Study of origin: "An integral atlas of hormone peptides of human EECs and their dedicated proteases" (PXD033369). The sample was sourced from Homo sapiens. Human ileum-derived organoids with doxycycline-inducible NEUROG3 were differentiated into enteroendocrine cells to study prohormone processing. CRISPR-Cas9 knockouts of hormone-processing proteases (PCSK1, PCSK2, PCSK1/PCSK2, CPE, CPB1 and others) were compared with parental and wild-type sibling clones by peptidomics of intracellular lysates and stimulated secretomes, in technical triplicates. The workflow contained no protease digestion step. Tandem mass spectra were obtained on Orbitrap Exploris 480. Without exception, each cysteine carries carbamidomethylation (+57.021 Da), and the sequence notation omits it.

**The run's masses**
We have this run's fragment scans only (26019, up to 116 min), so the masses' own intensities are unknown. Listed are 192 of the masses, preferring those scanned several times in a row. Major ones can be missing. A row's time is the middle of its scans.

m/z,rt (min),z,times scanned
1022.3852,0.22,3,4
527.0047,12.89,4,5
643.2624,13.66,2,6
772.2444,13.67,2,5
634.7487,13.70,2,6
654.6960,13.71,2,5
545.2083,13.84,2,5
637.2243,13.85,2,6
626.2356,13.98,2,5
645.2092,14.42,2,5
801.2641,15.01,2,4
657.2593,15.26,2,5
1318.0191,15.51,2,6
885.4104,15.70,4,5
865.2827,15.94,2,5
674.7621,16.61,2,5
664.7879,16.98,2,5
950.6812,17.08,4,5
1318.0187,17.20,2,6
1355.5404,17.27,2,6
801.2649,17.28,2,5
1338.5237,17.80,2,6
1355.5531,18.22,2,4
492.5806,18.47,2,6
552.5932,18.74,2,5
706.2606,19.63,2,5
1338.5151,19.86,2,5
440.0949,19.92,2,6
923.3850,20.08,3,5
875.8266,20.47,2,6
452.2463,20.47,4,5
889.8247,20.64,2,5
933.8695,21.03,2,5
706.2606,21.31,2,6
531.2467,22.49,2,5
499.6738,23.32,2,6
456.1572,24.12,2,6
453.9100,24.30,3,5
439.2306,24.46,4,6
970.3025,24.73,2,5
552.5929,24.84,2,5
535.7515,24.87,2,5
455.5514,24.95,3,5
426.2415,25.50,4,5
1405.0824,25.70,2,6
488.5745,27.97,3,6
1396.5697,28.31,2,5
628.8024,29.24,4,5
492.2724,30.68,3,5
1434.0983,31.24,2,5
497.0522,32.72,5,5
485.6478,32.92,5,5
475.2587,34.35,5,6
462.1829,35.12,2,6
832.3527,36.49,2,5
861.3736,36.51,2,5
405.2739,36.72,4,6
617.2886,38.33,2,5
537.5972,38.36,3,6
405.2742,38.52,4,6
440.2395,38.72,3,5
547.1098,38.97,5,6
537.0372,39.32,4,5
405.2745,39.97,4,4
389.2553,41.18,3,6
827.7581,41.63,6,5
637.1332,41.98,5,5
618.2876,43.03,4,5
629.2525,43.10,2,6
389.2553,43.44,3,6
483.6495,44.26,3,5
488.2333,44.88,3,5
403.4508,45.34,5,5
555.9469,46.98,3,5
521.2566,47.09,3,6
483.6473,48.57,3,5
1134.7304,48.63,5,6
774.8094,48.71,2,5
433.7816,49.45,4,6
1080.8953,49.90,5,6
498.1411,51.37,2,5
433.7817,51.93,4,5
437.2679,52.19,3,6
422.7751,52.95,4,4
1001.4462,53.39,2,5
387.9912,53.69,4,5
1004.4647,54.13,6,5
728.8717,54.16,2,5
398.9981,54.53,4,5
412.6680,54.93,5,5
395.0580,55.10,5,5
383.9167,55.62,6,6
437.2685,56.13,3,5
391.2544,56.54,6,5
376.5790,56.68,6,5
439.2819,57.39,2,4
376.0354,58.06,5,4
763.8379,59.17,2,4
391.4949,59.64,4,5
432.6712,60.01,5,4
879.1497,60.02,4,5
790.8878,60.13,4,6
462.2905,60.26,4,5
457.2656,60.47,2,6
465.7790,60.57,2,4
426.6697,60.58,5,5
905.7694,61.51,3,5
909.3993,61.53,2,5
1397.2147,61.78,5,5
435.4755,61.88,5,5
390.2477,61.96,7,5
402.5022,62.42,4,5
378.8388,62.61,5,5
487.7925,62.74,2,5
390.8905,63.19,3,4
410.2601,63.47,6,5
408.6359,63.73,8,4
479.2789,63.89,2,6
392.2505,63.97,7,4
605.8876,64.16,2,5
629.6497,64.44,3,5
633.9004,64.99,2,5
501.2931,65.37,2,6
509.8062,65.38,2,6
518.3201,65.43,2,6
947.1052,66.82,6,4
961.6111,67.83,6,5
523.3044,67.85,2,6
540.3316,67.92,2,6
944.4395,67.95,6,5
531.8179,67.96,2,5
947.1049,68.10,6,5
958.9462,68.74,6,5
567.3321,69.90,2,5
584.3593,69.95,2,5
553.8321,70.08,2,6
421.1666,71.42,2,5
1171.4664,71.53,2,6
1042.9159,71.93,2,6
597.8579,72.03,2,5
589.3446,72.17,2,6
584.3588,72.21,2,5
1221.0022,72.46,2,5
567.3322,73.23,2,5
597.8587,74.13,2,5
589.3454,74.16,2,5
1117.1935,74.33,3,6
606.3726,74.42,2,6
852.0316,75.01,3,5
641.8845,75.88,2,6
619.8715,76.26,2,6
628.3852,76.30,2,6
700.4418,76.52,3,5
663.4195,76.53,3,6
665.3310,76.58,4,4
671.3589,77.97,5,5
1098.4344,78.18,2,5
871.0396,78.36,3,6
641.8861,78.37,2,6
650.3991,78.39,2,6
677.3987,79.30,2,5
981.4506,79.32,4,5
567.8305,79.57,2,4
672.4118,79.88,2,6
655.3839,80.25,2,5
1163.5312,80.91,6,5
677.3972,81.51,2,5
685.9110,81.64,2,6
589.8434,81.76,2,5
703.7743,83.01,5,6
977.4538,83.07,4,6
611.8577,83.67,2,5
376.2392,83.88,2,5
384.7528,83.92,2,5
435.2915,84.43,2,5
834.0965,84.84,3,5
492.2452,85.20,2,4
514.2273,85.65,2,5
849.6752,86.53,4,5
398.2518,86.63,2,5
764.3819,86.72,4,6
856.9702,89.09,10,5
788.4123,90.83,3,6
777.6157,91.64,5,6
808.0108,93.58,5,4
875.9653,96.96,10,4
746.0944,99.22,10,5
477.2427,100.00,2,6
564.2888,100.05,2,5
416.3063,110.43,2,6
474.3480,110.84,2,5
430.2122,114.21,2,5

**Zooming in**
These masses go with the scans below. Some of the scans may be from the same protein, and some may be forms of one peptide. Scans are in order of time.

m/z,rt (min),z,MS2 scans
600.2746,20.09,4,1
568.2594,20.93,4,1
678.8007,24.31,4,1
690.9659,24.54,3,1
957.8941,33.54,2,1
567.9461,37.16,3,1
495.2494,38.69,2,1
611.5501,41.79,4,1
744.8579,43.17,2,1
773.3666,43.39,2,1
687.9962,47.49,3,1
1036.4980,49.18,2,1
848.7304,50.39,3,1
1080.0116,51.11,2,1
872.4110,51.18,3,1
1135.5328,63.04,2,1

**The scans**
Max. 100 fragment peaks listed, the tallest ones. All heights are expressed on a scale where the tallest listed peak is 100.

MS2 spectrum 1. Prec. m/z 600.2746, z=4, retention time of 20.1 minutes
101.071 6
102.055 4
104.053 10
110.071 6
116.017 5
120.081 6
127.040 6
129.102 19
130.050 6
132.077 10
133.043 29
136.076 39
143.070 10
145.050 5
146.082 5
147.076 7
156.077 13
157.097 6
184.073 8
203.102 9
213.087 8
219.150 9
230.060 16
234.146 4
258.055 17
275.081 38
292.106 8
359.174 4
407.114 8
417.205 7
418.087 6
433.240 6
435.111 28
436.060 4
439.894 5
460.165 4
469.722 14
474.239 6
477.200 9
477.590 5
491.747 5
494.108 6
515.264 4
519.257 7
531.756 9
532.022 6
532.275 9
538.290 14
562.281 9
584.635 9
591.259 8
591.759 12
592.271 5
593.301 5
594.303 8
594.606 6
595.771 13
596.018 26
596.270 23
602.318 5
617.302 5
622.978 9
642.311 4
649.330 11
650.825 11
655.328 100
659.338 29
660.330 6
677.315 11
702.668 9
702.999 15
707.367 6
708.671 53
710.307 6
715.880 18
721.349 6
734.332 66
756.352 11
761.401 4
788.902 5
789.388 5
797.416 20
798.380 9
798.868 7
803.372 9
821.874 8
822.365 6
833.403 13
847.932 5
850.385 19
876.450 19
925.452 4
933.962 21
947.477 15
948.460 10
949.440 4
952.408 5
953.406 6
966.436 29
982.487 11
Interpreted peaks: 101.07 (imm Q), 102.06 (imm E), 130.05 (y1-NH3), 133.04 (a1), 136.08 (imm Y), 147.08 (y1), 213.09 (PD internal), 258.06 (b2-NH3), 275.08 (b2), 407.11 (a3), 418.09 (b3-NH3), 435.11 (b3), 439.89 (y11+++), 474.24 (y8++), 477.59 (y12+++), 491.75 (y17++++), 519.26 (YLNQ internal), 531.76 (y18++++), 538.29 (y9++), 584.64 (y15+++), 595.77 (parent-H2O++++), 596.02 (parent-NH3++++), 596.27 (parent-NH3++++ M+1), 602.32 (y10++), 622.98 (y16+++), 650.83 (y11-NH3++), 655.33 (y17+++), 659.34 (y11++), 707.37 (y12-NH3++), 708.67 (y18+++), 715.88 (y12++), 761.40 (y6), 788.90 (y13-NH3++), 797.42 (y13++), 847.93 (y14++), 876.45 (y15++), 925.45 (y16-NH3++), 933.96 (y16++), 947.48 (y8), 982.49 (y17++)
Putative peptide: CNCPDGTYLNQKGECVRKAQ
Certainty: 0.99
Other candidates: none
Source protein: Mucin-6 (MUC6, Q6W4X9)

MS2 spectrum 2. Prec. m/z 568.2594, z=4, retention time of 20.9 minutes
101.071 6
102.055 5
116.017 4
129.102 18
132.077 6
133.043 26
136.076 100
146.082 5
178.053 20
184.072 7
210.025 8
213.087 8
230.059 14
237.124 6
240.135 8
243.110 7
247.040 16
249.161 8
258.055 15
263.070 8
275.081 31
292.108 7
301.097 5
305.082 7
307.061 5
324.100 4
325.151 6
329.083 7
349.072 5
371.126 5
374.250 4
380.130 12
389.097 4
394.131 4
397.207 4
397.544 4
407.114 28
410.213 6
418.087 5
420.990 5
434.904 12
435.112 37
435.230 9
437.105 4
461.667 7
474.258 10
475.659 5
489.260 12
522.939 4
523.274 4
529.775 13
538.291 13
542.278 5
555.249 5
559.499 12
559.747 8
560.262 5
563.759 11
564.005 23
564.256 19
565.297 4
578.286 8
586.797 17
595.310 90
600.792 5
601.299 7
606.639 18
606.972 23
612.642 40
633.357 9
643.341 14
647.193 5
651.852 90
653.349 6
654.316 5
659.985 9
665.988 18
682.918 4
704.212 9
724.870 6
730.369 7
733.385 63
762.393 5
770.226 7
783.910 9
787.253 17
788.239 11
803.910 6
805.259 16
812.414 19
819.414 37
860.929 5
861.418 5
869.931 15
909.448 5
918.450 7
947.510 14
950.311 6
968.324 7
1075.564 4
Relative to scan 1, this peptide measures about 128.06 Da lighter. Recurring here: that scan's b2 and b3. Moved by the same mass, divided by the ion's charge: that scan's y8 to 819.41 (y7 here), y8++ to 410.21 (y7++ here), y9++ to 474.26 (y8++ here), y10++ to 538.29 (y9++ here), y11++ to 595.31 (y10++ here).
Interpreted peaks: 101.07 (imm Q), 102.06 (imm E), 133.04 (a1), 136.08 (imm Y), 213.09 (PD internal), 243.11 (NQ internal), 258.06 (b2-NH3), 275.08 (b2), 374.25 (y3), 397.21 (y10+++), 397.54 (y10+++ M+1), 407.11 (a3), 410.21 (y7++), 418.09 (b3-NH3), 434.90 (y11+++), 435.11 (b3), 474.26 (y8++), 489.26 (y12+++), 522.94 (y13+++), 523.27 (y13+++ M+1), 529.78 (y9-NH3++), 538.29 (y9++), 563.76 (parent-H2O++++), 564.01 (parent-NH3++++), 564.26 (parent-NH3++++ M+1), 586.80 (y10-NH3++), 595.31 (y10++), 612.64 (y16+++), 633.36 (y5), 643.34 (y11-NH3++), 647.19 (b5), 651.85 (y11++), 665.99 (y17+++), 704.21 (b6), 724.87 (y12-NH3++), 733.39 (y12++), 762.39 (y6), 783.91 (y13++), 787.25 (b7-H2O), 788.24 (b7-NH3), 803.91 (y14-NH3++), 805.26 (b7), 812.41 (y14++), 819.41 (y7), 860.93 (y15-H2O++), 861.42 (y15-NH3++), 869.93 (y15++), 909.45 (y16-H2O++), 918.45 (y16++), 947.51 (y8), 950.31 (b8-H2O), 968.32 (b8), 1075.56 (y9)
Putative peptide: CNCPDGTYLNQKGECVRKA
Certainty: 0.99
Other candidates: none
Source protein: Mucin-6 (MUC6, Q6W4X9)

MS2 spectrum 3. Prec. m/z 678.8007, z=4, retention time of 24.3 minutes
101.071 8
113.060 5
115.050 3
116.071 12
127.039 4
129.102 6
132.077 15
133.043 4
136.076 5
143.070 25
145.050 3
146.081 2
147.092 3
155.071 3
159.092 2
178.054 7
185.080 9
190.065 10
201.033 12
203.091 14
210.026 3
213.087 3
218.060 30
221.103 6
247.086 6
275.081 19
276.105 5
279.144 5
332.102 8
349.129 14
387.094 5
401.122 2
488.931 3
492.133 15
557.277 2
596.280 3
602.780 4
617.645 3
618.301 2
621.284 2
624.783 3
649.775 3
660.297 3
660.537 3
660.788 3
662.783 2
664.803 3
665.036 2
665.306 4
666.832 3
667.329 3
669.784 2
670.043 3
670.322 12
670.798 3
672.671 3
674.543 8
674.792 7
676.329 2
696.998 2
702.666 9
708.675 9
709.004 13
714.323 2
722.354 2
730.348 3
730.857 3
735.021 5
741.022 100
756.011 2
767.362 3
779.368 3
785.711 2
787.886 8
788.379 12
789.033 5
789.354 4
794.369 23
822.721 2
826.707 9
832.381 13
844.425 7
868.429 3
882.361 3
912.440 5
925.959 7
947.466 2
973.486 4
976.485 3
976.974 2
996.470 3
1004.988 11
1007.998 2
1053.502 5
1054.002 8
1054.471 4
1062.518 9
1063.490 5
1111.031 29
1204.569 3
Relative to scan 2, this peptide measures about 442.17 Da heavier. Shifted by that mass, divided by the ion's charge: scan 2's y6 to 1204.57 (y10 here), y13++ to 1004.99 (y17++ here), y13+++ to 670.32 (y17+++ here).
Interpreted peaks: 101.07 (imm Q), 116.07 (y1), 133.04 (imm C(cam)), 136.08 (imm Y), 190.07 (a2), 213.09 (PD internal), 218.06 (b2), 247.09 (CN-CO internal), 275.08 (CN internal), 276.11 (y2), 332.10 (b3), 492.13 (b4), 602.78 (y10++), 617.65 (y15+++), 666.83 (y11++), 667.33 (y11++ M+1), 670.32 (y17+++), 674.54 (parent-NH3++++), 674.79 (parent-NH3++++ M+1), 708.68 (y18+++), 709.00 (y18+++ M+1), 722.35 (y12-NH3++), 730.86 (y12++), 741.02 (y19+++), 779.37 (y13-NH3++), 787.89 (y13++), 794.37 (y20+++), 832.38 (y21+++), 844.43 (y14++), 925.96 (y15++), 976.49 (y16++), 996.47 (y17-NH3++), 1004.99 (y17++), 1053.50 (y18-H2O++), 1054.00 (y18-NH3++), 1062.52 (y18++), 1111.03 (y19++), 1204.57 (y10)
Putative peptide: GCNCPDGTYLNQKGECVRKAQCP
Certainty: 0.99
Other candidates: none
Source protein: Mucin-6 (MUC6, Q6W4X9)

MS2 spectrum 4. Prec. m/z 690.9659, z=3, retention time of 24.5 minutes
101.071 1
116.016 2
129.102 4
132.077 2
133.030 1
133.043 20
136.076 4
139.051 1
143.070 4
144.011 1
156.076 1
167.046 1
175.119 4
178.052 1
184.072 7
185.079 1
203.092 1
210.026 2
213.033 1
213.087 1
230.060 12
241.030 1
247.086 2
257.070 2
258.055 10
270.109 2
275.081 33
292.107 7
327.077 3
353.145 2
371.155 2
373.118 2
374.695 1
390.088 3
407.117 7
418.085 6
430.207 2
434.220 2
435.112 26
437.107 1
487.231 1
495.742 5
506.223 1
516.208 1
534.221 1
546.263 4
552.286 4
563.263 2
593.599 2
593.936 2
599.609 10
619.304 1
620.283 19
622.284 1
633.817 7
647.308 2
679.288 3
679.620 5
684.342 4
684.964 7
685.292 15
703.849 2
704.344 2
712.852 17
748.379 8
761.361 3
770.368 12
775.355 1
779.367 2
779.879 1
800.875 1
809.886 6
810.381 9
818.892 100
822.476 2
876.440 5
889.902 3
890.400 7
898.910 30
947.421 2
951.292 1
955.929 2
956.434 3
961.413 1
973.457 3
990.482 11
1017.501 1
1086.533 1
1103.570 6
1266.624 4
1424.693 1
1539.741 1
Against scan 2, this peptide measures about 199.13 Da lighter. The peaks in common include that scan's b2 and b3. Shifted by that mass: that scan's y3 to 175.12 (y1 here), y5 to 434.22 (y3 here), y6 to 563.26 (y4 here), y7 to 620.28 (y5 here), y8 to 748.38 (y6 here).
Interpreted peaks: 101.07 (imm Q), 133.04 (a1), 136.08 (imm Y), 175.12 (y1), 213.09 (PD internal), 247.09 (a2), 257.07 (b2-H2O), 258.06 (b2-NH3), 270.11 (PDG internal), 275.08 (b2), 371.16 (PDGT internal), 373.12 (CPD internal), 374.70 (y6++), 407.12 (a3), 418.09 (b3-NH3), 430.21 (y7-NH3++), 434.22 (y3), 435.11 (b3), 487.23 (y8-NH3++), 495.74 (y8++), 534.22 (PDGTY internal), 546.26 (y14+++), 552.29 (y9++), 563.26 (y4), 599.61 (y15+++), 620.28 (y5), 633.82 (y10++), 647.31 (PDGTYL internal), 684.34 (y11++), 684.96 (parent-H2O+++), 685.29 (parent-NH3+++), 703.85 (y12-H2O++), 704.34 (y12-NH3++), 712.85 (y12++), 748.38 (y6), 761.36 (y13-H2O++), 770.37 (y13++), 809.89 (y14-H2O++), 810.38 (y14-NH3++), 818.89 (y14++), 876.44 (y7), 889.90 (y15-H2O++), 890.40 (y15-NH3++), 898.91 (y15++), 947.42 (y16-NH3++), 951.29 (b8-NH3), 955.93 (y16++), 956.43 (y16++ M+1), 973.46 (y8-NH3), 990.48 (y8), 1086.53 (y9-NH3), 1103.57 (y9), 1266.62 (y10), 1424.69 (y12), 1539.74 (y13)
Putative peptide: CNCPDGTYLNQKGECVR
Certainty: 0.99
Other candidates: none
Source protein: Mucin-6 (MUC6, Q6W4X9)

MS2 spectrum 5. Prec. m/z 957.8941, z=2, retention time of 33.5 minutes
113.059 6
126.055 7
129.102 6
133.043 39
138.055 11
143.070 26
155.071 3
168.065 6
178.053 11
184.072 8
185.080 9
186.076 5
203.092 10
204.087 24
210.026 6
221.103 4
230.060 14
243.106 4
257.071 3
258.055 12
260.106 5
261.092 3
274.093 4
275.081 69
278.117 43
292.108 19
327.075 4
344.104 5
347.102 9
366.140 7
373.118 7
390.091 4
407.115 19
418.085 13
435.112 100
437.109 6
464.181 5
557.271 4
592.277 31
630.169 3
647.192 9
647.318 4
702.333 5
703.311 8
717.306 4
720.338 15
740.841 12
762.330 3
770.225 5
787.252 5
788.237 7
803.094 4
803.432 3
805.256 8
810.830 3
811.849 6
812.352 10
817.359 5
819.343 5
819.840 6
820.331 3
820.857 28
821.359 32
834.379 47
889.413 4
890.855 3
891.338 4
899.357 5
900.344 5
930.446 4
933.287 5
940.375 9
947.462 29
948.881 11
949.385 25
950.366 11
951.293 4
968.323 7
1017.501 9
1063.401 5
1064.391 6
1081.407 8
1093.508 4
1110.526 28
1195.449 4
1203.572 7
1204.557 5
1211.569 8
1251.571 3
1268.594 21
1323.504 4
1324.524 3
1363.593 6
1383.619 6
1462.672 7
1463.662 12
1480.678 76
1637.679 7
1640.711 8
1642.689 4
Compared with scan 4, this peptide measures about 156.10 Da lighter. The peaks in common include that scan's b2 and b3. Moved by the same mass: that scan's y3 to 278.12 (y2 here), y5 to 464.18 (y4 here), y6 to 592.28 (y5 here), y7 to 720.34 (y6 here), y8 to 834.38 (y7 here).
Interpreted peaks: 133.04 (a1), 257.07 (b2-H2O), 258.06 (b2-NH3), 260.11 (y2-H2O), 275.08 (b2), 278.12 (y2), 347.10 (GEC internal), 373.12 (CPD internal), 407.12 (a3), 418.09 (b3-NH3), 435.11 (b3), 464.18 (y4), 592.28 (y5), 630.17 (b5-NH3), 647.19 (b5), 703.31 (y6-NH3), 717.31 (b12-H2O++), 720.34 (y6), 740.84 (y13++), 787.25 (b7-H2O), 788.24 (b7-NH3), 805.26 (b7), 810.83 (b14-NH3++), 811.85 (y14-H2O++), 812.35 (y14-NH3++), 817.36 (y7-NH3), 819.34 (b14++), 819.84 (b14++ M+1), 820.86 (y14++), 821.36 (y14++ M+1), 834.38 (y7), 899.36 (b15++), 930.45 (y8-NH3), 947.46 (y8), 948.88 (parent-H2O++), 949.39 (parent-NH3++), 951.29 (b8-NH3), 968.32 (b8), 1063.40 (b9-H2O), 1064.39 (b9-NH3), 1081.41 (b9), 1093.51 (y9-NH3), 1110.53 (y9), 1195.45 (b10), 1211.57 (y10), 1251.57 (y11-NH3), 1268.59 (y11), 1323.50 (b11), 1383.62 (y12), 1462.67 (y13-H2O), 1463.66 (y13-NH3), 1480.68 (y13), 1637.68 (b14), 1640.71 (y14)
Putative peptide: CNCPDGTYLNQKGECV
Certainty: 0.99
Other candidates: none
Source protein: Mucin-6 (MUC6, Q6W4X9)

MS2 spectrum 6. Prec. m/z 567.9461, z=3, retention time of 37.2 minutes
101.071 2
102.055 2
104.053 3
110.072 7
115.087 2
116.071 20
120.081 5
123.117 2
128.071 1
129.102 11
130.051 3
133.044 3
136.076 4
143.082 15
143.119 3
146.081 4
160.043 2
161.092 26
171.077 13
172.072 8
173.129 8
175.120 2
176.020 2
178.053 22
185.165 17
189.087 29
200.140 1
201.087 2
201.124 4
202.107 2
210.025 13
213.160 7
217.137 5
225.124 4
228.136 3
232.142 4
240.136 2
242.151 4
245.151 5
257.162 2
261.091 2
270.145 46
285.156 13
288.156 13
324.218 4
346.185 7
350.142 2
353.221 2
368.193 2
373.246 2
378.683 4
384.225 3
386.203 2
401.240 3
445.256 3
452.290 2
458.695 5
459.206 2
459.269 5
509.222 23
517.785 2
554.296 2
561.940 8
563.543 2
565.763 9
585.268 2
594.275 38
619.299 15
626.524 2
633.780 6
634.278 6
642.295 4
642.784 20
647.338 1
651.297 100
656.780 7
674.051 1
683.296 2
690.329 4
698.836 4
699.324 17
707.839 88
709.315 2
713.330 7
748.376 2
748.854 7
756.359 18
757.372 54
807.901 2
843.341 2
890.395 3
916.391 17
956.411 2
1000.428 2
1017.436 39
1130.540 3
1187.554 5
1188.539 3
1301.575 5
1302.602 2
Interpreted peaks: 110.07 (imm H), 133.04 (imm C(cam)), 161.09 (a2), 171.08 (b2-H2O), 172.07 (NG internal), 173.13 (TV-CO internal), 175.12 (y1), 185.17 (VI-CO internal), 189.09 (b2), 200.14 (IN-CO internal), 201.12 (TV internal), 213.16 (VI internal), 228.14 (IN internal), 232.14 (y2), 270.15 (b3-H2O), 285.16 (ING internal), 288.16 (b3), 346.19 (y3), 373.25 (a4), 378.68 (y6++), 384.23 (VING internal), 386.20 (NGIT internal), 401.24 (b4), 458.70 (y7++), 459.27 (y4), 509.22 (y8++), 554.30 (b6-H2O), 561.94 (parent-H2O+++), 565.76 (y9++), 585.27 (y10-H2O++), 594.28 (y10++), 619.30 (y5), 642.30 (y11-H2O++), 642.78 (y11-NH3++), 651.30 (y11++), 698.84 (y12-H2O++), 699.32 (y12-NH3++), 707.84 (y12++), 748.38 (y13-H2O++), 748.85 (y13-NH3++), 756.36 (y6), 757.37 (y13++), 807.90 (y14++), 916.39 (y7), 1017.44 (y8), 1187.55 (y10), 1301.58 (y11)
Putative peptide: STVINGITCHCINGR
Certainty: 0.99
Other candidates: none
Source protein: Mucin-6 (MUC6, Q6W4X9)

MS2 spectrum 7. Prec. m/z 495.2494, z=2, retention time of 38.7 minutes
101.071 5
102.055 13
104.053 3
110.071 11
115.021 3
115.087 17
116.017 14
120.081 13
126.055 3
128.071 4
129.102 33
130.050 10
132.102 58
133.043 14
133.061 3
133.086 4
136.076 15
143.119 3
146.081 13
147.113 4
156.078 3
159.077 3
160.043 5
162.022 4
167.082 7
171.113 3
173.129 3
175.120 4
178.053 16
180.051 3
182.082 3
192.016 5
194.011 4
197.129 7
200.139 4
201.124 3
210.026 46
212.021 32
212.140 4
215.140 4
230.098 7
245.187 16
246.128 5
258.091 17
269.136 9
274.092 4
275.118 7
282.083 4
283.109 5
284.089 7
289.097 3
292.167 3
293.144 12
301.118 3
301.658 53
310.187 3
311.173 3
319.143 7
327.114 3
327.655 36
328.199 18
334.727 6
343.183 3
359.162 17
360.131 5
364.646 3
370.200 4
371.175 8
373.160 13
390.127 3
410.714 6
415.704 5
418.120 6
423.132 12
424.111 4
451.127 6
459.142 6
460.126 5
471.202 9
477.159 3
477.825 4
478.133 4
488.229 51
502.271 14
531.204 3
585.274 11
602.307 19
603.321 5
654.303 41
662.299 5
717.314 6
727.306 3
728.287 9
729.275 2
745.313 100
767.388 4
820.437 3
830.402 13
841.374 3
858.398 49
Interpreted peaks: 101.07 (imm Q), 132.10 (y1), 133.04 (imm C(cam)), 200.14 (b2), 245.19 (y2), 293.14 (b5++), 310.19 (b3-H2O), 311.17 (b3-NH3), 328.20 (b3), 364.65 (b6-NH3++), 371.18 (PCI internal), 373.16 (b6++), 418.12 (CPC internal), 471.20 (b4-NH3), 488.23 (b4), 502.27 (y4), 531.20 (CPCI internal), 662.30 (y5), 717.31 (a6), 727.31 (b6-H2O), 728.29 (b6-NH3), 745.31 (b6), 830.40 (a7), 841.37 (b7-NH3), 858.40 (b7)
Putative peptide: KAQCPCIL
Certainty: 0.99
Other candidates: none
Source protein: Mucin-6 (MUC6, Q6W4X9)

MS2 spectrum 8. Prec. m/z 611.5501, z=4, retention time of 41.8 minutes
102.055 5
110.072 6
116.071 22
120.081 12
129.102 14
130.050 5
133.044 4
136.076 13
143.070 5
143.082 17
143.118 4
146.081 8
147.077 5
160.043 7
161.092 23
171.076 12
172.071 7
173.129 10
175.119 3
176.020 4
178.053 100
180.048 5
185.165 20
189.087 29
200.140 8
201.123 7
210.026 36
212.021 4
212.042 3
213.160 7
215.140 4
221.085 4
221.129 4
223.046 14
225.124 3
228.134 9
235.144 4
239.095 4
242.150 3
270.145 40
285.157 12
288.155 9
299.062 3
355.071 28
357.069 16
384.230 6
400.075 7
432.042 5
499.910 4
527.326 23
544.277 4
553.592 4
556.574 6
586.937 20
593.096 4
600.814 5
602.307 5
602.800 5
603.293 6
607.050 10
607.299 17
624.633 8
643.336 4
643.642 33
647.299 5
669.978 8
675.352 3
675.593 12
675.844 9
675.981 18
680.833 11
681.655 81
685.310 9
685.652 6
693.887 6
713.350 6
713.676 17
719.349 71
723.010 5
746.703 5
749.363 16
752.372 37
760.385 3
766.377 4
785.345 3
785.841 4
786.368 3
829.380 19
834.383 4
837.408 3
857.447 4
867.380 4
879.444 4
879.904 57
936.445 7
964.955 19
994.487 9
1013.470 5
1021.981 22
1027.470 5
Compared with scan 6, the neutral mass is about 741.35 Da heavier. Recurring here: that scan's b2, b3 and y1. Moved by the same mass, divided by the ion's charge: that scan's y6++ to 749.36 (y12++ here), y7++ to 829.38 (y13++ here), y8++ to 879.90 (y14++ here), y9++ to 936.45 (y15++ here), y10++ to 964.96 (y16++ here).
Interpreted peaks: 110.07 (imm H), 133.04 (imm C(cam)), 161.09 (a2), 171.08 (b2-H2O), 172.07 (NG internal), 173.13 (TV-CO internal), 175.12 (y1), 185.17 (VI-CO internal), 189.09 (b2), 200.14 (IN-CO internal), 201.12 (TV internal), 213.16 (VI internal), 215.14 (IT internal), 228.13 (IN internal), 270.15 (b3-H2O), 285.16 (ING internal), 288.16 (b3), 499.91 (y12+++), 544.28 (y9++), 586.94 (y14+++), 600.81 (y10++), 607.05 (parent-H2O++++), 607.30 (parent-NH3++++), 624.63 (y15+++), 643.64 (y16+++), 647.30 (y5), 680.83 (y11++), 681.66 (y17+++), 719.35 (y18+++), 749.36 (y12++), 752.37 (y19+++), 760.39 (y6), 829.38 (y13++), 879.90 (y14++), 936.45 (y15++), 964.96 (y16++), 1013.47 (b18-H2O++), 1021.98 (y17++)
Putative peptide: STVINGITCHCINGRLSCPQR
Certainty: 0.99
Other candidates: none
Source protein: Mucin-6 (MUC6, Q6W4X9)

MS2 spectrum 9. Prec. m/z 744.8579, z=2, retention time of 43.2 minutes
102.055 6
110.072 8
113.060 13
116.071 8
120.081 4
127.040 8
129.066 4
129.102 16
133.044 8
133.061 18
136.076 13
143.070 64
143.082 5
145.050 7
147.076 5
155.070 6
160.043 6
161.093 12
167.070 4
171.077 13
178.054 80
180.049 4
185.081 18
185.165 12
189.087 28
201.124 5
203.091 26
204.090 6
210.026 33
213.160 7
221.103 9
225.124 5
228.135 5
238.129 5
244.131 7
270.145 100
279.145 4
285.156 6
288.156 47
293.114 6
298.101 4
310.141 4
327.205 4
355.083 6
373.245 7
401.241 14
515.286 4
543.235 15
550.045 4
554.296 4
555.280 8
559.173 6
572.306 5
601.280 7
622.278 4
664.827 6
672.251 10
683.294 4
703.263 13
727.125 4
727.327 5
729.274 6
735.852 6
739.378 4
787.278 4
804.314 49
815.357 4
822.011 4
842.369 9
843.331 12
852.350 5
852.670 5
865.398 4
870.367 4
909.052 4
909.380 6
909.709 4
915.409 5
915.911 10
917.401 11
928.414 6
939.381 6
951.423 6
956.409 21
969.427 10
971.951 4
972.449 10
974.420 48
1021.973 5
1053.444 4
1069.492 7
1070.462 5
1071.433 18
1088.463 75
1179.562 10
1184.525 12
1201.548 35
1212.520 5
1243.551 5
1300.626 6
Against scan 6, the neutral mass is about 213.12 Da lighter. The peaks in common include that scan's b2, b3 and b4. Moved by the same mass: that scan's y6 to 543.24 (y4 here), y7 to 703.26 (y5 here), y8 to 804.31 (y6 here), y10 to 974.42 (y8 here), y11 to 1088.46 (y9 here).
Interpreted peaks: 110.07 (imm H), 133.04 (imm C(cam)), 133.06 (y1), 161.09 (a2), 171.08 (b2-H2O), 185.17 (VI-CO internal), 189.09 (b2), 201.12 (TV internal), 213.16 (VI internal), 228.14 (y2-H2O), 270.15 (b3-H2O), 285.16 (ING internal), 288.16 (b3), 327.21 (VIN internal), 373.25 (a4), 401.24 (b4), 515.29 (b5), 543.24 (y4), 554.30 (b6-H2O), 555.28 (b6-NH3), 559.17 (TCHC internal), 572.31 (b6), 601.28 (y10++), 622.28 (b11++), 703.26 (y5), 735.85 (parent-H2O++), 787.28 (y6-NH3), 804.31 (y6), 917.40 (y7), 956.41 (y8-H2O), 974.42 (y8), 1070.46 (y9-H2O), 1071.43 (y9-NH3), 1088.46 (y9), 1184.53 (y10-NH3), 1201.55 (y10), 1243.55 (b11), 1300.63 (y11)
Putative peptide: STVINGITCHCIN
Certainty: 0.90
Other candidates: none
Source protein: Mucin-6 (MUC6, Q6W4X9)

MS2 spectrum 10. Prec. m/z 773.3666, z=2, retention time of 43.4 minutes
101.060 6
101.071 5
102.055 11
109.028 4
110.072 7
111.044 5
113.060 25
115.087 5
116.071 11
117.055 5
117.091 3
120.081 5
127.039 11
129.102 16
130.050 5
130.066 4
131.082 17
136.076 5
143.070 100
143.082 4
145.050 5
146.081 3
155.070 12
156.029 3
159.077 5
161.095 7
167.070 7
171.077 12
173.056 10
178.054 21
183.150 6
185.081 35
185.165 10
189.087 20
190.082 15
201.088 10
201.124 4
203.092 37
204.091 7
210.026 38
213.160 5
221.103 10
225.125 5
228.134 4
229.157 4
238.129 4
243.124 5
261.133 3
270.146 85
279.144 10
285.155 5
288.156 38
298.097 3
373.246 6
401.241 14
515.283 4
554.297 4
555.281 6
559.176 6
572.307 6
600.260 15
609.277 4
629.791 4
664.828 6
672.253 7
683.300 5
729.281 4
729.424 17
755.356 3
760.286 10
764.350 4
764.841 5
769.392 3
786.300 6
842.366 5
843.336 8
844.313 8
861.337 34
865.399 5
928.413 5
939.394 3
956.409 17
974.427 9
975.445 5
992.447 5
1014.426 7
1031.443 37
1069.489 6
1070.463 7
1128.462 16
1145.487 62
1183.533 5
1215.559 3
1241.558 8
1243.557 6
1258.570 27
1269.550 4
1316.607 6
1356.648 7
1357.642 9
Compared with scan 9, this peptide measures about 57.02 Da heavier. Shared peaks include scan 9's b2, b3, b4, b5, b6 and b11. Shifted by that mass: scan 9's y1 to 190.08 (y2 here), y4 to 600.26 (y5 here), y5 to 760.29 (y6 here), y6 to 861.34 (y7 here), y7 to 974.43 (y8 here).
Interpreted peaks: 110.07 (imm H), 161.10 (a2), 171.08 (b2-H2O), 173.06 (y2-NH3), 185.17 (VI-CO internal), 189.09 (b2), 190.08 (y2), 201.12 (TV internal), 213.16 (VI internal), 228.13 (IN internal), 270.15 (b3-H2O), 285.16 (y3-H2O), 288.16 (b3), 298.10 (CH internal), 373.25 (a4), 401.24 (b4), 515.28 (b5), 554.30 (b6-H2O), 555.28 (b6-NH3), 559.18 (TCHC internal), 572.31 (b6), 600.26 (y5), 629.79 (y11++), 760.29 (y6), 764.35 (parent-H2O++), 764.84 (parent-NH3++), 843.34 (y7-H2O), 844.31 (y7-NH3), 861.34 (y7), 956.41 (y8-H2O), 974.43 (y8), 1014.43 (y9-NH3), 1031.44 (y9), 1128.46 (y10-NH3), 1145.49 (y10), 1215.56 (a11), 1241.56 (y11-NH3), 1243.56 (b11), 1258.57 (y11), 1356.65 (b12), 1357.64 (y12)
Putative peptide: STVINGITCHCING
Certainty: 0.99
Other candidates: none
Source protein: Mucin-6 (MUC6, Q6W4X9)

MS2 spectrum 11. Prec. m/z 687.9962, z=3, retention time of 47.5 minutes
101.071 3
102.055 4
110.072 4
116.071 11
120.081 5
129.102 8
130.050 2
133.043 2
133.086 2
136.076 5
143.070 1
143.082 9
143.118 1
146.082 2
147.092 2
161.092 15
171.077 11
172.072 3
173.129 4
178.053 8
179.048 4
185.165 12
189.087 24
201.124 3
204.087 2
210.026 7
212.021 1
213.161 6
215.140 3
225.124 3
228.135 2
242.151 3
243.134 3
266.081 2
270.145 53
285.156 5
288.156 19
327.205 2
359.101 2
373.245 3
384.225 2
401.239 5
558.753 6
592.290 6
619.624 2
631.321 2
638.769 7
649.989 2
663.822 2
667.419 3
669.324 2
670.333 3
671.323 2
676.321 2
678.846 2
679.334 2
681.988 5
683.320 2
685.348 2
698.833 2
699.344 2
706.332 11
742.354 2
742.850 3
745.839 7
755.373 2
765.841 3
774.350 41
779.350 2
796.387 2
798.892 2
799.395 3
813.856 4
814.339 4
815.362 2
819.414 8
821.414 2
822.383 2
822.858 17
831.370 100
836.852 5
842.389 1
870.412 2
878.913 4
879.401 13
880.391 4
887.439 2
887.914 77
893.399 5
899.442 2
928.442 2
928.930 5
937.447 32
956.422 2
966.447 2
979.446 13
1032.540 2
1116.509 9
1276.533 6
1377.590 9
Against scan 6, this peptide measures about 360.15 Da heavier. The peaks in common include that scan's b2, b3 and b4. Shifted by that mass: that scan's y2 to 592.29 (y5 here), y3 to 706.33 (y6 here), y4 to 819.41 (y7 here), y5 to 979.45 (y8 here), y6 to 1116.51 (y9 here).
Interpreted peaks: 110.07 (imm H), 133.04 (imm C(cam)), 161.09 (a2), 171.08 (b2-H2O), 172.07 (NG internal), 173.13 (TV-CO internal), 179.05 (y1), 185.17 (VI-CO internal), 189.09 (b2), 201.12 (TV internal), 213.16 (VI internal), 215.14 (IT internal), 228.14 (IN internal), 266.08 (y2), 270.15 (b3-H2O), 285.16 (ING internal), 288.16 (b3), 327.21 (VIN internal), 373.25 (a4), 384.23 (VING internal), 401.24 (b4), 558.75 (y9++), 592.29 (y5), 638.77 (y10++), 681.99 (parent-H2O+++), 706.33 (y6), 745.84 (y12++), 765.84 (y13-NH3++), 774.35 (y13++), 819.41 (y7), 822.86 (y14-NH3++), 831.37 (y14++), 878.91 (y15-H2O++), 879.40 (y15-NH3++), 887.91 (y15++), 928.93 (y16-NH3++), 937.45 (y16++), 979.45 (y8), 1116.51 (y9), 1276.53 (y10), 1377.59 (y11)
Putative peptide: STVINGITCHCINGRLSC
Certainty: 0.99
Other candidates: none
Source protein: Mucin-6 (MUC6, Q6W4X9)

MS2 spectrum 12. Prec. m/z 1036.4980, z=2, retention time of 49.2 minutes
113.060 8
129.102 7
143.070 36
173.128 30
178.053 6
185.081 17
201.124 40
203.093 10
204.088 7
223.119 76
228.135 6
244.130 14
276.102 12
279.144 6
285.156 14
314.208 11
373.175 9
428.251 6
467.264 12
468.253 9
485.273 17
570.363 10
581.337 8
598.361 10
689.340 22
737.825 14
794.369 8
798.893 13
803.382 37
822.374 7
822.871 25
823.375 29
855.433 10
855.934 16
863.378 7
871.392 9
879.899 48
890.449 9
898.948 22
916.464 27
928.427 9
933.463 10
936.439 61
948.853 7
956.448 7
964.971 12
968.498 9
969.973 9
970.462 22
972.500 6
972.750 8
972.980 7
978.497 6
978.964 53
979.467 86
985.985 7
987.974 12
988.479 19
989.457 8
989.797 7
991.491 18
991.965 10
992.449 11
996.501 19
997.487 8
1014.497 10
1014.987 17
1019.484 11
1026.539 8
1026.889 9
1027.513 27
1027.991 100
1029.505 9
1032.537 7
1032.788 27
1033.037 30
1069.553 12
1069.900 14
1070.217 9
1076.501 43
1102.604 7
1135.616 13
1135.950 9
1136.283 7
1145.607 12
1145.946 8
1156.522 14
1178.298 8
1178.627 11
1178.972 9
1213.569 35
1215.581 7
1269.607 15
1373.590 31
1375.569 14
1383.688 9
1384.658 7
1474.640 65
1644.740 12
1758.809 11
Interpreted peaks: 173.13 (a2), 201.12 (b2), 228.14 (IN internal), 276.10 (y2), 285.16 (ING internal), 314.21 (b3), 428.25 (b4), 467.26 (b5-H2O), 468.25 (b5-NH3), 485.27 (b5), 570.36 (a6), 581.34 (b6-NH3), 598.36 (b6), 689.34 (y6), 737.83 (y12++), 794.37 (y13++), 798.89 (b14++), 803.38 (y7), 822.87 (y14++), 823.38 (y14++ M+1), 855.43 (b15++), 855.93 (b15++ M+1), 871.39 (y15-NH3++), 879.90 (y15++), 898.95 (b16++), 916.46 (y8), 936.44 (y16++), 968.50 (a9), 970.46 (b17-NH3++), 978.96 (b17++), 979.47 (b9-NH3), 985.99 (y17++), 996.50 (b9), 1027.99 (parent-NH3++), 1076.50 (y9), 1156.52 (b10), 1213.57 (y10), 1269.61 (b11), 1373.59 (y11), 1474.64 (y12), 1644.74 (y14)
Putative peptide: TVINGITCHCINGRLSCP
Certainty: 0.99
Other candidates: none
Source protein: Mucin-6 (MUC6, Q6W4X9)

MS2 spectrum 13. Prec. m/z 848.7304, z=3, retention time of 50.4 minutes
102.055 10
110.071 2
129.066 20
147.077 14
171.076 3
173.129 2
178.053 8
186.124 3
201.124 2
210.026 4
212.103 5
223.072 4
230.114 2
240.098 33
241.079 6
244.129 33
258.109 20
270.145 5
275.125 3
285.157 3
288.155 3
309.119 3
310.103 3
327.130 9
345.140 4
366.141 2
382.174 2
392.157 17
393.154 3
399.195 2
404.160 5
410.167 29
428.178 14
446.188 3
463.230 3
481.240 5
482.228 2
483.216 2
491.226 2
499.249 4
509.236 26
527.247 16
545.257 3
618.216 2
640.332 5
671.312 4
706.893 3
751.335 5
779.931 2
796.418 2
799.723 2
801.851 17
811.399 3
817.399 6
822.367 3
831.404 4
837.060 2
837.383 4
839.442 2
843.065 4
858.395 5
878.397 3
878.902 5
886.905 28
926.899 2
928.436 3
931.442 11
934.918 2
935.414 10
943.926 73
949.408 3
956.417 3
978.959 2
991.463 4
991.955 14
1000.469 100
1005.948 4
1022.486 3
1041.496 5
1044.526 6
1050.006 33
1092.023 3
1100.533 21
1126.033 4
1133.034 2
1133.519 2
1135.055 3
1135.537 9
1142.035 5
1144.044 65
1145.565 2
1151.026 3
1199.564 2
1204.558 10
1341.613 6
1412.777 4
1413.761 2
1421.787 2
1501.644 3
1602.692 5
Interpreted peaks: 102.06 (a1), 110.07 (imm H), 129.07 (y1-H2O), 147.08 (y1), 173.13 (TV-CO internal), 201.12 (TV internal), 230.11 (a2), 240.10 (b2-H2O), 241.08 (b2-NH3), 244.13 (y2), 258.11 (b2), 270.15 (STV-H2O internal), 285.16 (ING internal), 288.16 (STV internal), 327.13 (b3-H2O), 345.14 (b3), 404.16 (y3), 428.18 (b4-H2O), 446.19 (b4), 527.25 (b5-H2O), 545.26 (b5), 640.33 (b6-H2O), 671.31 (y11++), 751.34 (y12++), 801.85 (y13++), 811.40 (b8-H2O), 817.40 (y7), 858.40 (y14++), 878.40 (y15-NH3++), 878.90 (y15-NH3++ M+1), 886.91 (y15++), 931.44 (y8), 934.92 (y16-H2O++), 935.41 (y16-NH3++), 943.93 (y16++), 991.46 (y17-H2O++), 991.96 (y17-NH3++), 1000.47 (y17++), 1041.50 (y18-NH3++), 1044.53 (y9), 1050.01 (y18++), 1100.53 (y19++), 1135.54 (y20-NH3++), 1142.04 (b20-H2O++), 1144.04 (y20++), 1151.03 (b20++), 1199.56 (b21++), 1204.56 (y10), 1341.61 (y11), 1501.64 (y12), 1602.69 (y13)
Putative peptide: EQSTVINGITCHCINGRLSCPQ
Certainty: 0.99
Other candidates: none
Source protein: Mucin-6 (MUC6, Q6W4X9)

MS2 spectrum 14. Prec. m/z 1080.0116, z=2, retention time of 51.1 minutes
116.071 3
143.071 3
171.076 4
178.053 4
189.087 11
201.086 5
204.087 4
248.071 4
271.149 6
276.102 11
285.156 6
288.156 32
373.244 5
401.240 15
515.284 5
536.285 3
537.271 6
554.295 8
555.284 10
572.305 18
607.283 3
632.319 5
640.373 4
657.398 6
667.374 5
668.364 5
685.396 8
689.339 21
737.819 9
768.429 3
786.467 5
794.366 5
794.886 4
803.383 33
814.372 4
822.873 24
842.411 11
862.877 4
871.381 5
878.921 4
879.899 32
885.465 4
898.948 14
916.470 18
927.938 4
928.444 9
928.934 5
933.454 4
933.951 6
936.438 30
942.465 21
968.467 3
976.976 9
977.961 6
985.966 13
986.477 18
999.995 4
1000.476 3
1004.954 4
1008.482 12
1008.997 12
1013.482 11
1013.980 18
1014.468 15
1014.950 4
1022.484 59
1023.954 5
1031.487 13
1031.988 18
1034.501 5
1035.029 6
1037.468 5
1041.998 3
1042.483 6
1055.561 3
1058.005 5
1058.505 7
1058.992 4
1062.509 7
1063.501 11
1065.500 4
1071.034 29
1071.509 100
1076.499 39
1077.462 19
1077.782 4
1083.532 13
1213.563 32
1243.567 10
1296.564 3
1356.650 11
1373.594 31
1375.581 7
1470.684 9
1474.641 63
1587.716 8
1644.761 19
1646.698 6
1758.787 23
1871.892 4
Compared with scan 12, the neutral mass is about 87.03 Da heavier. The peaks in common include scan 12's y12, y12++, y13++, y14, y14++, y15++, y16++ and y17++. Shifted by that mass: scan 12's b2 to 288.16 (b3 here), b3 to 401.24 (b4 here), b4 to 515.28 (b5 here), b5 to 572.31 (b6 here), b6 to 685.40 (b7 here).
Interpreted peaks: 116.07 (y1), 171.08 (b2-H2O), 189.09 (b2), 248.07 (SC internal), 276.10 (y2), 285.16 (ING internal), 288.16 (b3), 373.24 (a4), 401.24 (b4), 515.28 (b5), 554.30 (b6-H2O), 555.28 (b6-NH3), 572.31 (b6), 607.28 (y10++), 632.32 (y5), 657.40 (a7), 667.37 (b7-H2O), 668.36 (b7-NH3), 685.40 (b7), 689.34 (y6), 737.82 (y12++), 768.43 (b8-H2O), 794.37 (y13++), 803.38 (y7), 814.37 (y14-NH3++), 822.87 (y14++), 842.41 (b15++), 871.38 (y15-NH3++), 879.90 (y15++), 898.95 (b16++), 916.47 (y8), 927.94 (y16-NH3++), 928.44 (b9-H2O), 933.45 (b17-H2O++), 933.95 (b17-NH3++), 936.44 (y16++), 942.47 (b17++), 976.98 (y17-H2O++), 985.97 (y17++), 1013.48 (b18-H2O++), 1013.98 (b18-NH3++), 1022.48 (b18++), 1058.51 (y9-H2O), 1071.51 (parent-NH3++), 1076.50 (y9), 1083.53 (b10), 1213.56 (y10), 1243.57 (b11), 1356.65 (b12), 1373.59 (y11), 1470.68 (b13), 1474.64 (y12), 1587.72 (y13), 1644.76 (y14), 1758.79 (y15), 1871.89 (y16)
Putative peptide: STVINGITCHCINGRLSCP
Certainty: 0.99
Other candidates: none
Source protein: Mucin-6 (MUC6, Q6W4X9)

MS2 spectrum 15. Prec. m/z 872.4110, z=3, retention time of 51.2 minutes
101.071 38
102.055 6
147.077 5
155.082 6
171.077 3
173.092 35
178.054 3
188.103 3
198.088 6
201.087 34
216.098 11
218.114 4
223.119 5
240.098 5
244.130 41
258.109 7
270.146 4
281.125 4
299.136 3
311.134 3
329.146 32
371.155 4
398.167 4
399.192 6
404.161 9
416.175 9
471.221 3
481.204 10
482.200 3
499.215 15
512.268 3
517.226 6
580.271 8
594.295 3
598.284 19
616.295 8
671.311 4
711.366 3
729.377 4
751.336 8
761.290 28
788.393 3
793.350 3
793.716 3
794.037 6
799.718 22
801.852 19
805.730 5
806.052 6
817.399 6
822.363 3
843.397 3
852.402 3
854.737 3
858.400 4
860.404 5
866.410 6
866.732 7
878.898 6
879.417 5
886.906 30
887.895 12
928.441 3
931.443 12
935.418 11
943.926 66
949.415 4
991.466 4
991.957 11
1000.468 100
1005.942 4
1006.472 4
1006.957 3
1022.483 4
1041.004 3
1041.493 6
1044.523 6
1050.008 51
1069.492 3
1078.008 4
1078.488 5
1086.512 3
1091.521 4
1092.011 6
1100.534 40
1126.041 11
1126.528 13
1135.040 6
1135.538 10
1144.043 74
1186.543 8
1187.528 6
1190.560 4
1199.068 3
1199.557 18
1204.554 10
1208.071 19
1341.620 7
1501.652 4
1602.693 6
Relative to scan 13, this peptide measures about 71.04 Da heavier. Shared peaks include scan 13's y13++, y14++, y15++, y16++, y17++, y18++, y19++ and y20++. Shifted by that mass, divided by the ion's charge: that scan's b2 to 329.15 (b3 here), b3 to 416.18 (b4 here), b4 to 517.23 (b5 here), b5 to 616.30 (b6 here), b20++ to 1186.54 (b21++ here).
Interpreted peaks: 101.07 (imm Q), 102.06 (imm E), 147.08 (y1), 173.09 (a2), 188.10 (QS-CO internal), 198.09 (QS-H2O internal), 201.09 (b2), 216.10 (QS internal), 240.10 (EQ-H2O internal), 244.13 (y2), 258.11 (EQ internal), 311.13 (b3-H2O), 329.15 (b3), 398.17 (b4-H2O), 404.16 (y3), 416.18 (b4), 499.22 (b5-H2O), 517.23 (b5), 598.28 (b6-H2O), 616.30 (b6), 671.31 (y11++), 711.37 (b7-H2O), 729.38 (b7), 801.85 (y13++), 817.40 (y7), 858.40 (y14++), 866.41 (parent-H2O+++), 866.73 (parent-NH3+++), 886.91 (y15++), 931.44 (y8), 935.42 (y16-NH3++), 943.93 (y16++), 991.47 (y17-H2O++), 991.96 (y17-NH3++), 1000.47 (y17++), 1006.47 (b18++), 1041.00 (y18-H2O++), 1041.49 (y18-NH3++), 1044.52 (y9), 1050.01 (y18++), 1091.52 (y19-H2O++), 1092.01 (y19-NH3++), 1100.53 (y19++), 1135.04 (y20-H2O++), 1135.54 (y20-NH3++), 1144.04 (y20++), 1186.54 (b21++), 1187.53 (y10-NH3), 1199.07 (y21-H2O++), 1199.56 (y21-NH3++), 1204.55 (y10), 1208.07 (y21++), 1341.62 (y11), 1501.65 (y12), 1602.69 (y13)
Putative peptide: AEQSTVINGITCHCINGRLSCPQ
Certainty: 0.99
Other candidates: none
Source protein: Mucin-6 (MUC6, Q6W4X9)

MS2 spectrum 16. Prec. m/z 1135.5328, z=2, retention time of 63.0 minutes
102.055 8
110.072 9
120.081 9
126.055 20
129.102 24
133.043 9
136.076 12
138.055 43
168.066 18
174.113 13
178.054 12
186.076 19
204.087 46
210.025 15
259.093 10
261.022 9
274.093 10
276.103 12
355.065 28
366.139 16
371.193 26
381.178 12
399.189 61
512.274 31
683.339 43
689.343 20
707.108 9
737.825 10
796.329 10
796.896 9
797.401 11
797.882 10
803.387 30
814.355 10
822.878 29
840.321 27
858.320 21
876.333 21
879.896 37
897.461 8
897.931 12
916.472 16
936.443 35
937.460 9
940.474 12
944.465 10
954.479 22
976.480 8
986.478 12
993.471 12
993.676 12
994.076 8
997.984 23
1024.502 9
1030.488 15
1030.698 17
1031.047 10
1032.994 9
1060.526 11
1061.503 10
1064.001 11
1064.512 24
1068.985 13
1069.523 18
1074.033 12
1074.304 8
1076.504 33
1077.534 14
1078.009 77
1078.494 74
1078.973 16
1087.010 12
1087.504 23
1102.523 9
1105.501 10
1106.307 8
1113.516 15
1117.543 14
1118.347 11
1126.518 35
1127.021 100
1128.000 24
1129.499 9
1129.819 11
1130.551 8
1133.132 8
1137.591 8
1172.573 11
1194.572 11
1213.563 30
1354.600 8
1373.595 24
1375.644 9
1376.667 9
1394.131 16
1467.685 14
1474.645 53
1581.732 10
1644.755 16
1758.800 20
Against scan 14, the neutral mass is about 111.04 Da heavier. The peaks in common include that scan's y11, y12, y12++, y14, y14++, y15, y15++ and y16++. Moved by the same mass: that scan's b3 to 399.19 (b4 here), b4 to 512.27 (b5 here), b6 to 683.34 (b7 here), b10 to 1194.57 (b11 here), b11 to 1354.60 (b12 here).
Interpreted peaks: 110.07 (imm H), 133.04 (imm C(cam)), 276.10 (y2), 371.19 (a4), 381.18 (b4-H2O), 399.19 (b4), 512.27 (b5), 683.34 (b7), 689.34 (y6), 737.83 (y12++), 803.39 (y7), 814.36 (y14-NH3++), 822.88 (y14++), 879.90 (y15++), 897.93 (b16++), 916.47 (y8), 936.44 (y16++), 954.48 (b17++), 997.98 (b18++), 1068.99 (b19-H2O++), 1076.50 (y9), 1078.01 (b19++), 1126.52 (parent-H2O++), 1127.02 (parent-NH3++), 1194.57 (b11), 1213.56 (y10), 1354.60 (b12), 1373.60 (y11), 1467.69 (b13), 1474.65 (y12), 1581.73 (b14), 1644.76 (y14), 1758.80 (y15)
Putative peptide: (pyro)-QSTVINGITCHCINGRLSCP
Certainty: 0.99
Other candidates: none
Source protein: Mucin-6 (MUC6, Q6W4X9)

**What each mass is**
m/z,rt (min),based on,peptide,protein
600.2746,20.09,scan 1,CNCPDGTYLNQKGECVRKAQ,MUC6
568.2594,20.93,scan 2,CNCPDGTYLNQKGECVRKA,MUC6
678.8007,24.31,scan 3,GCNCPDGTYLNQKGECVRKAQCP,MUC6
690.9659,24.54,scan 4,CNCPDGTYLNQKGECVR,MUC6
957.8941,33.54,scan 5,CNCPDGTYLNQKGECV,MUC6
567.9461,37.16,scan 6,STVINGITCHCINGR,MUC6
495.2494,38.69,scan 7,KAQCPCIL,MUC6
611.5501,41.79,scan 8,STVINGITCHCINGRLSCPQR,MUC6
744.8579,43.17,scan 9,STVINGITCHCIN,MUC6
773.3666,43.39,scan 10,STVINGITCHCING,MUC6
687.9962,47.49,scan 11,STVINGITCHCINGRLSC,MUC6
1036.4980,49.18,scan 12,TVINGITCHCINGRLSCP,MUC6
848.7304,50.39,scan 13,EQSTVINGITCHCINGRLSCPQ,MUC6
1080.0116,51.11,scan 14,STVINGITCHCINGRLSCP,MUC6
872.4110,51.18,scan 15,AEQSTVINGITCHCINGRLSCPQ,MUC6
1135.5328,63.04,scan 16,(pyro)-QSTVINGITCHCINGRLSCP,MUC6

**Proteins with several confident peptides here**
- Scans 1, 2, 3, 4, 5, 6, 7, 8, 9, 10, 11, 12, 13, 14, 15 and 16: 16 peptides of Mucin-6 (MUC6, Q6W4X9). These scans cover residues 700-725 and 733-756 of its 2439 residues.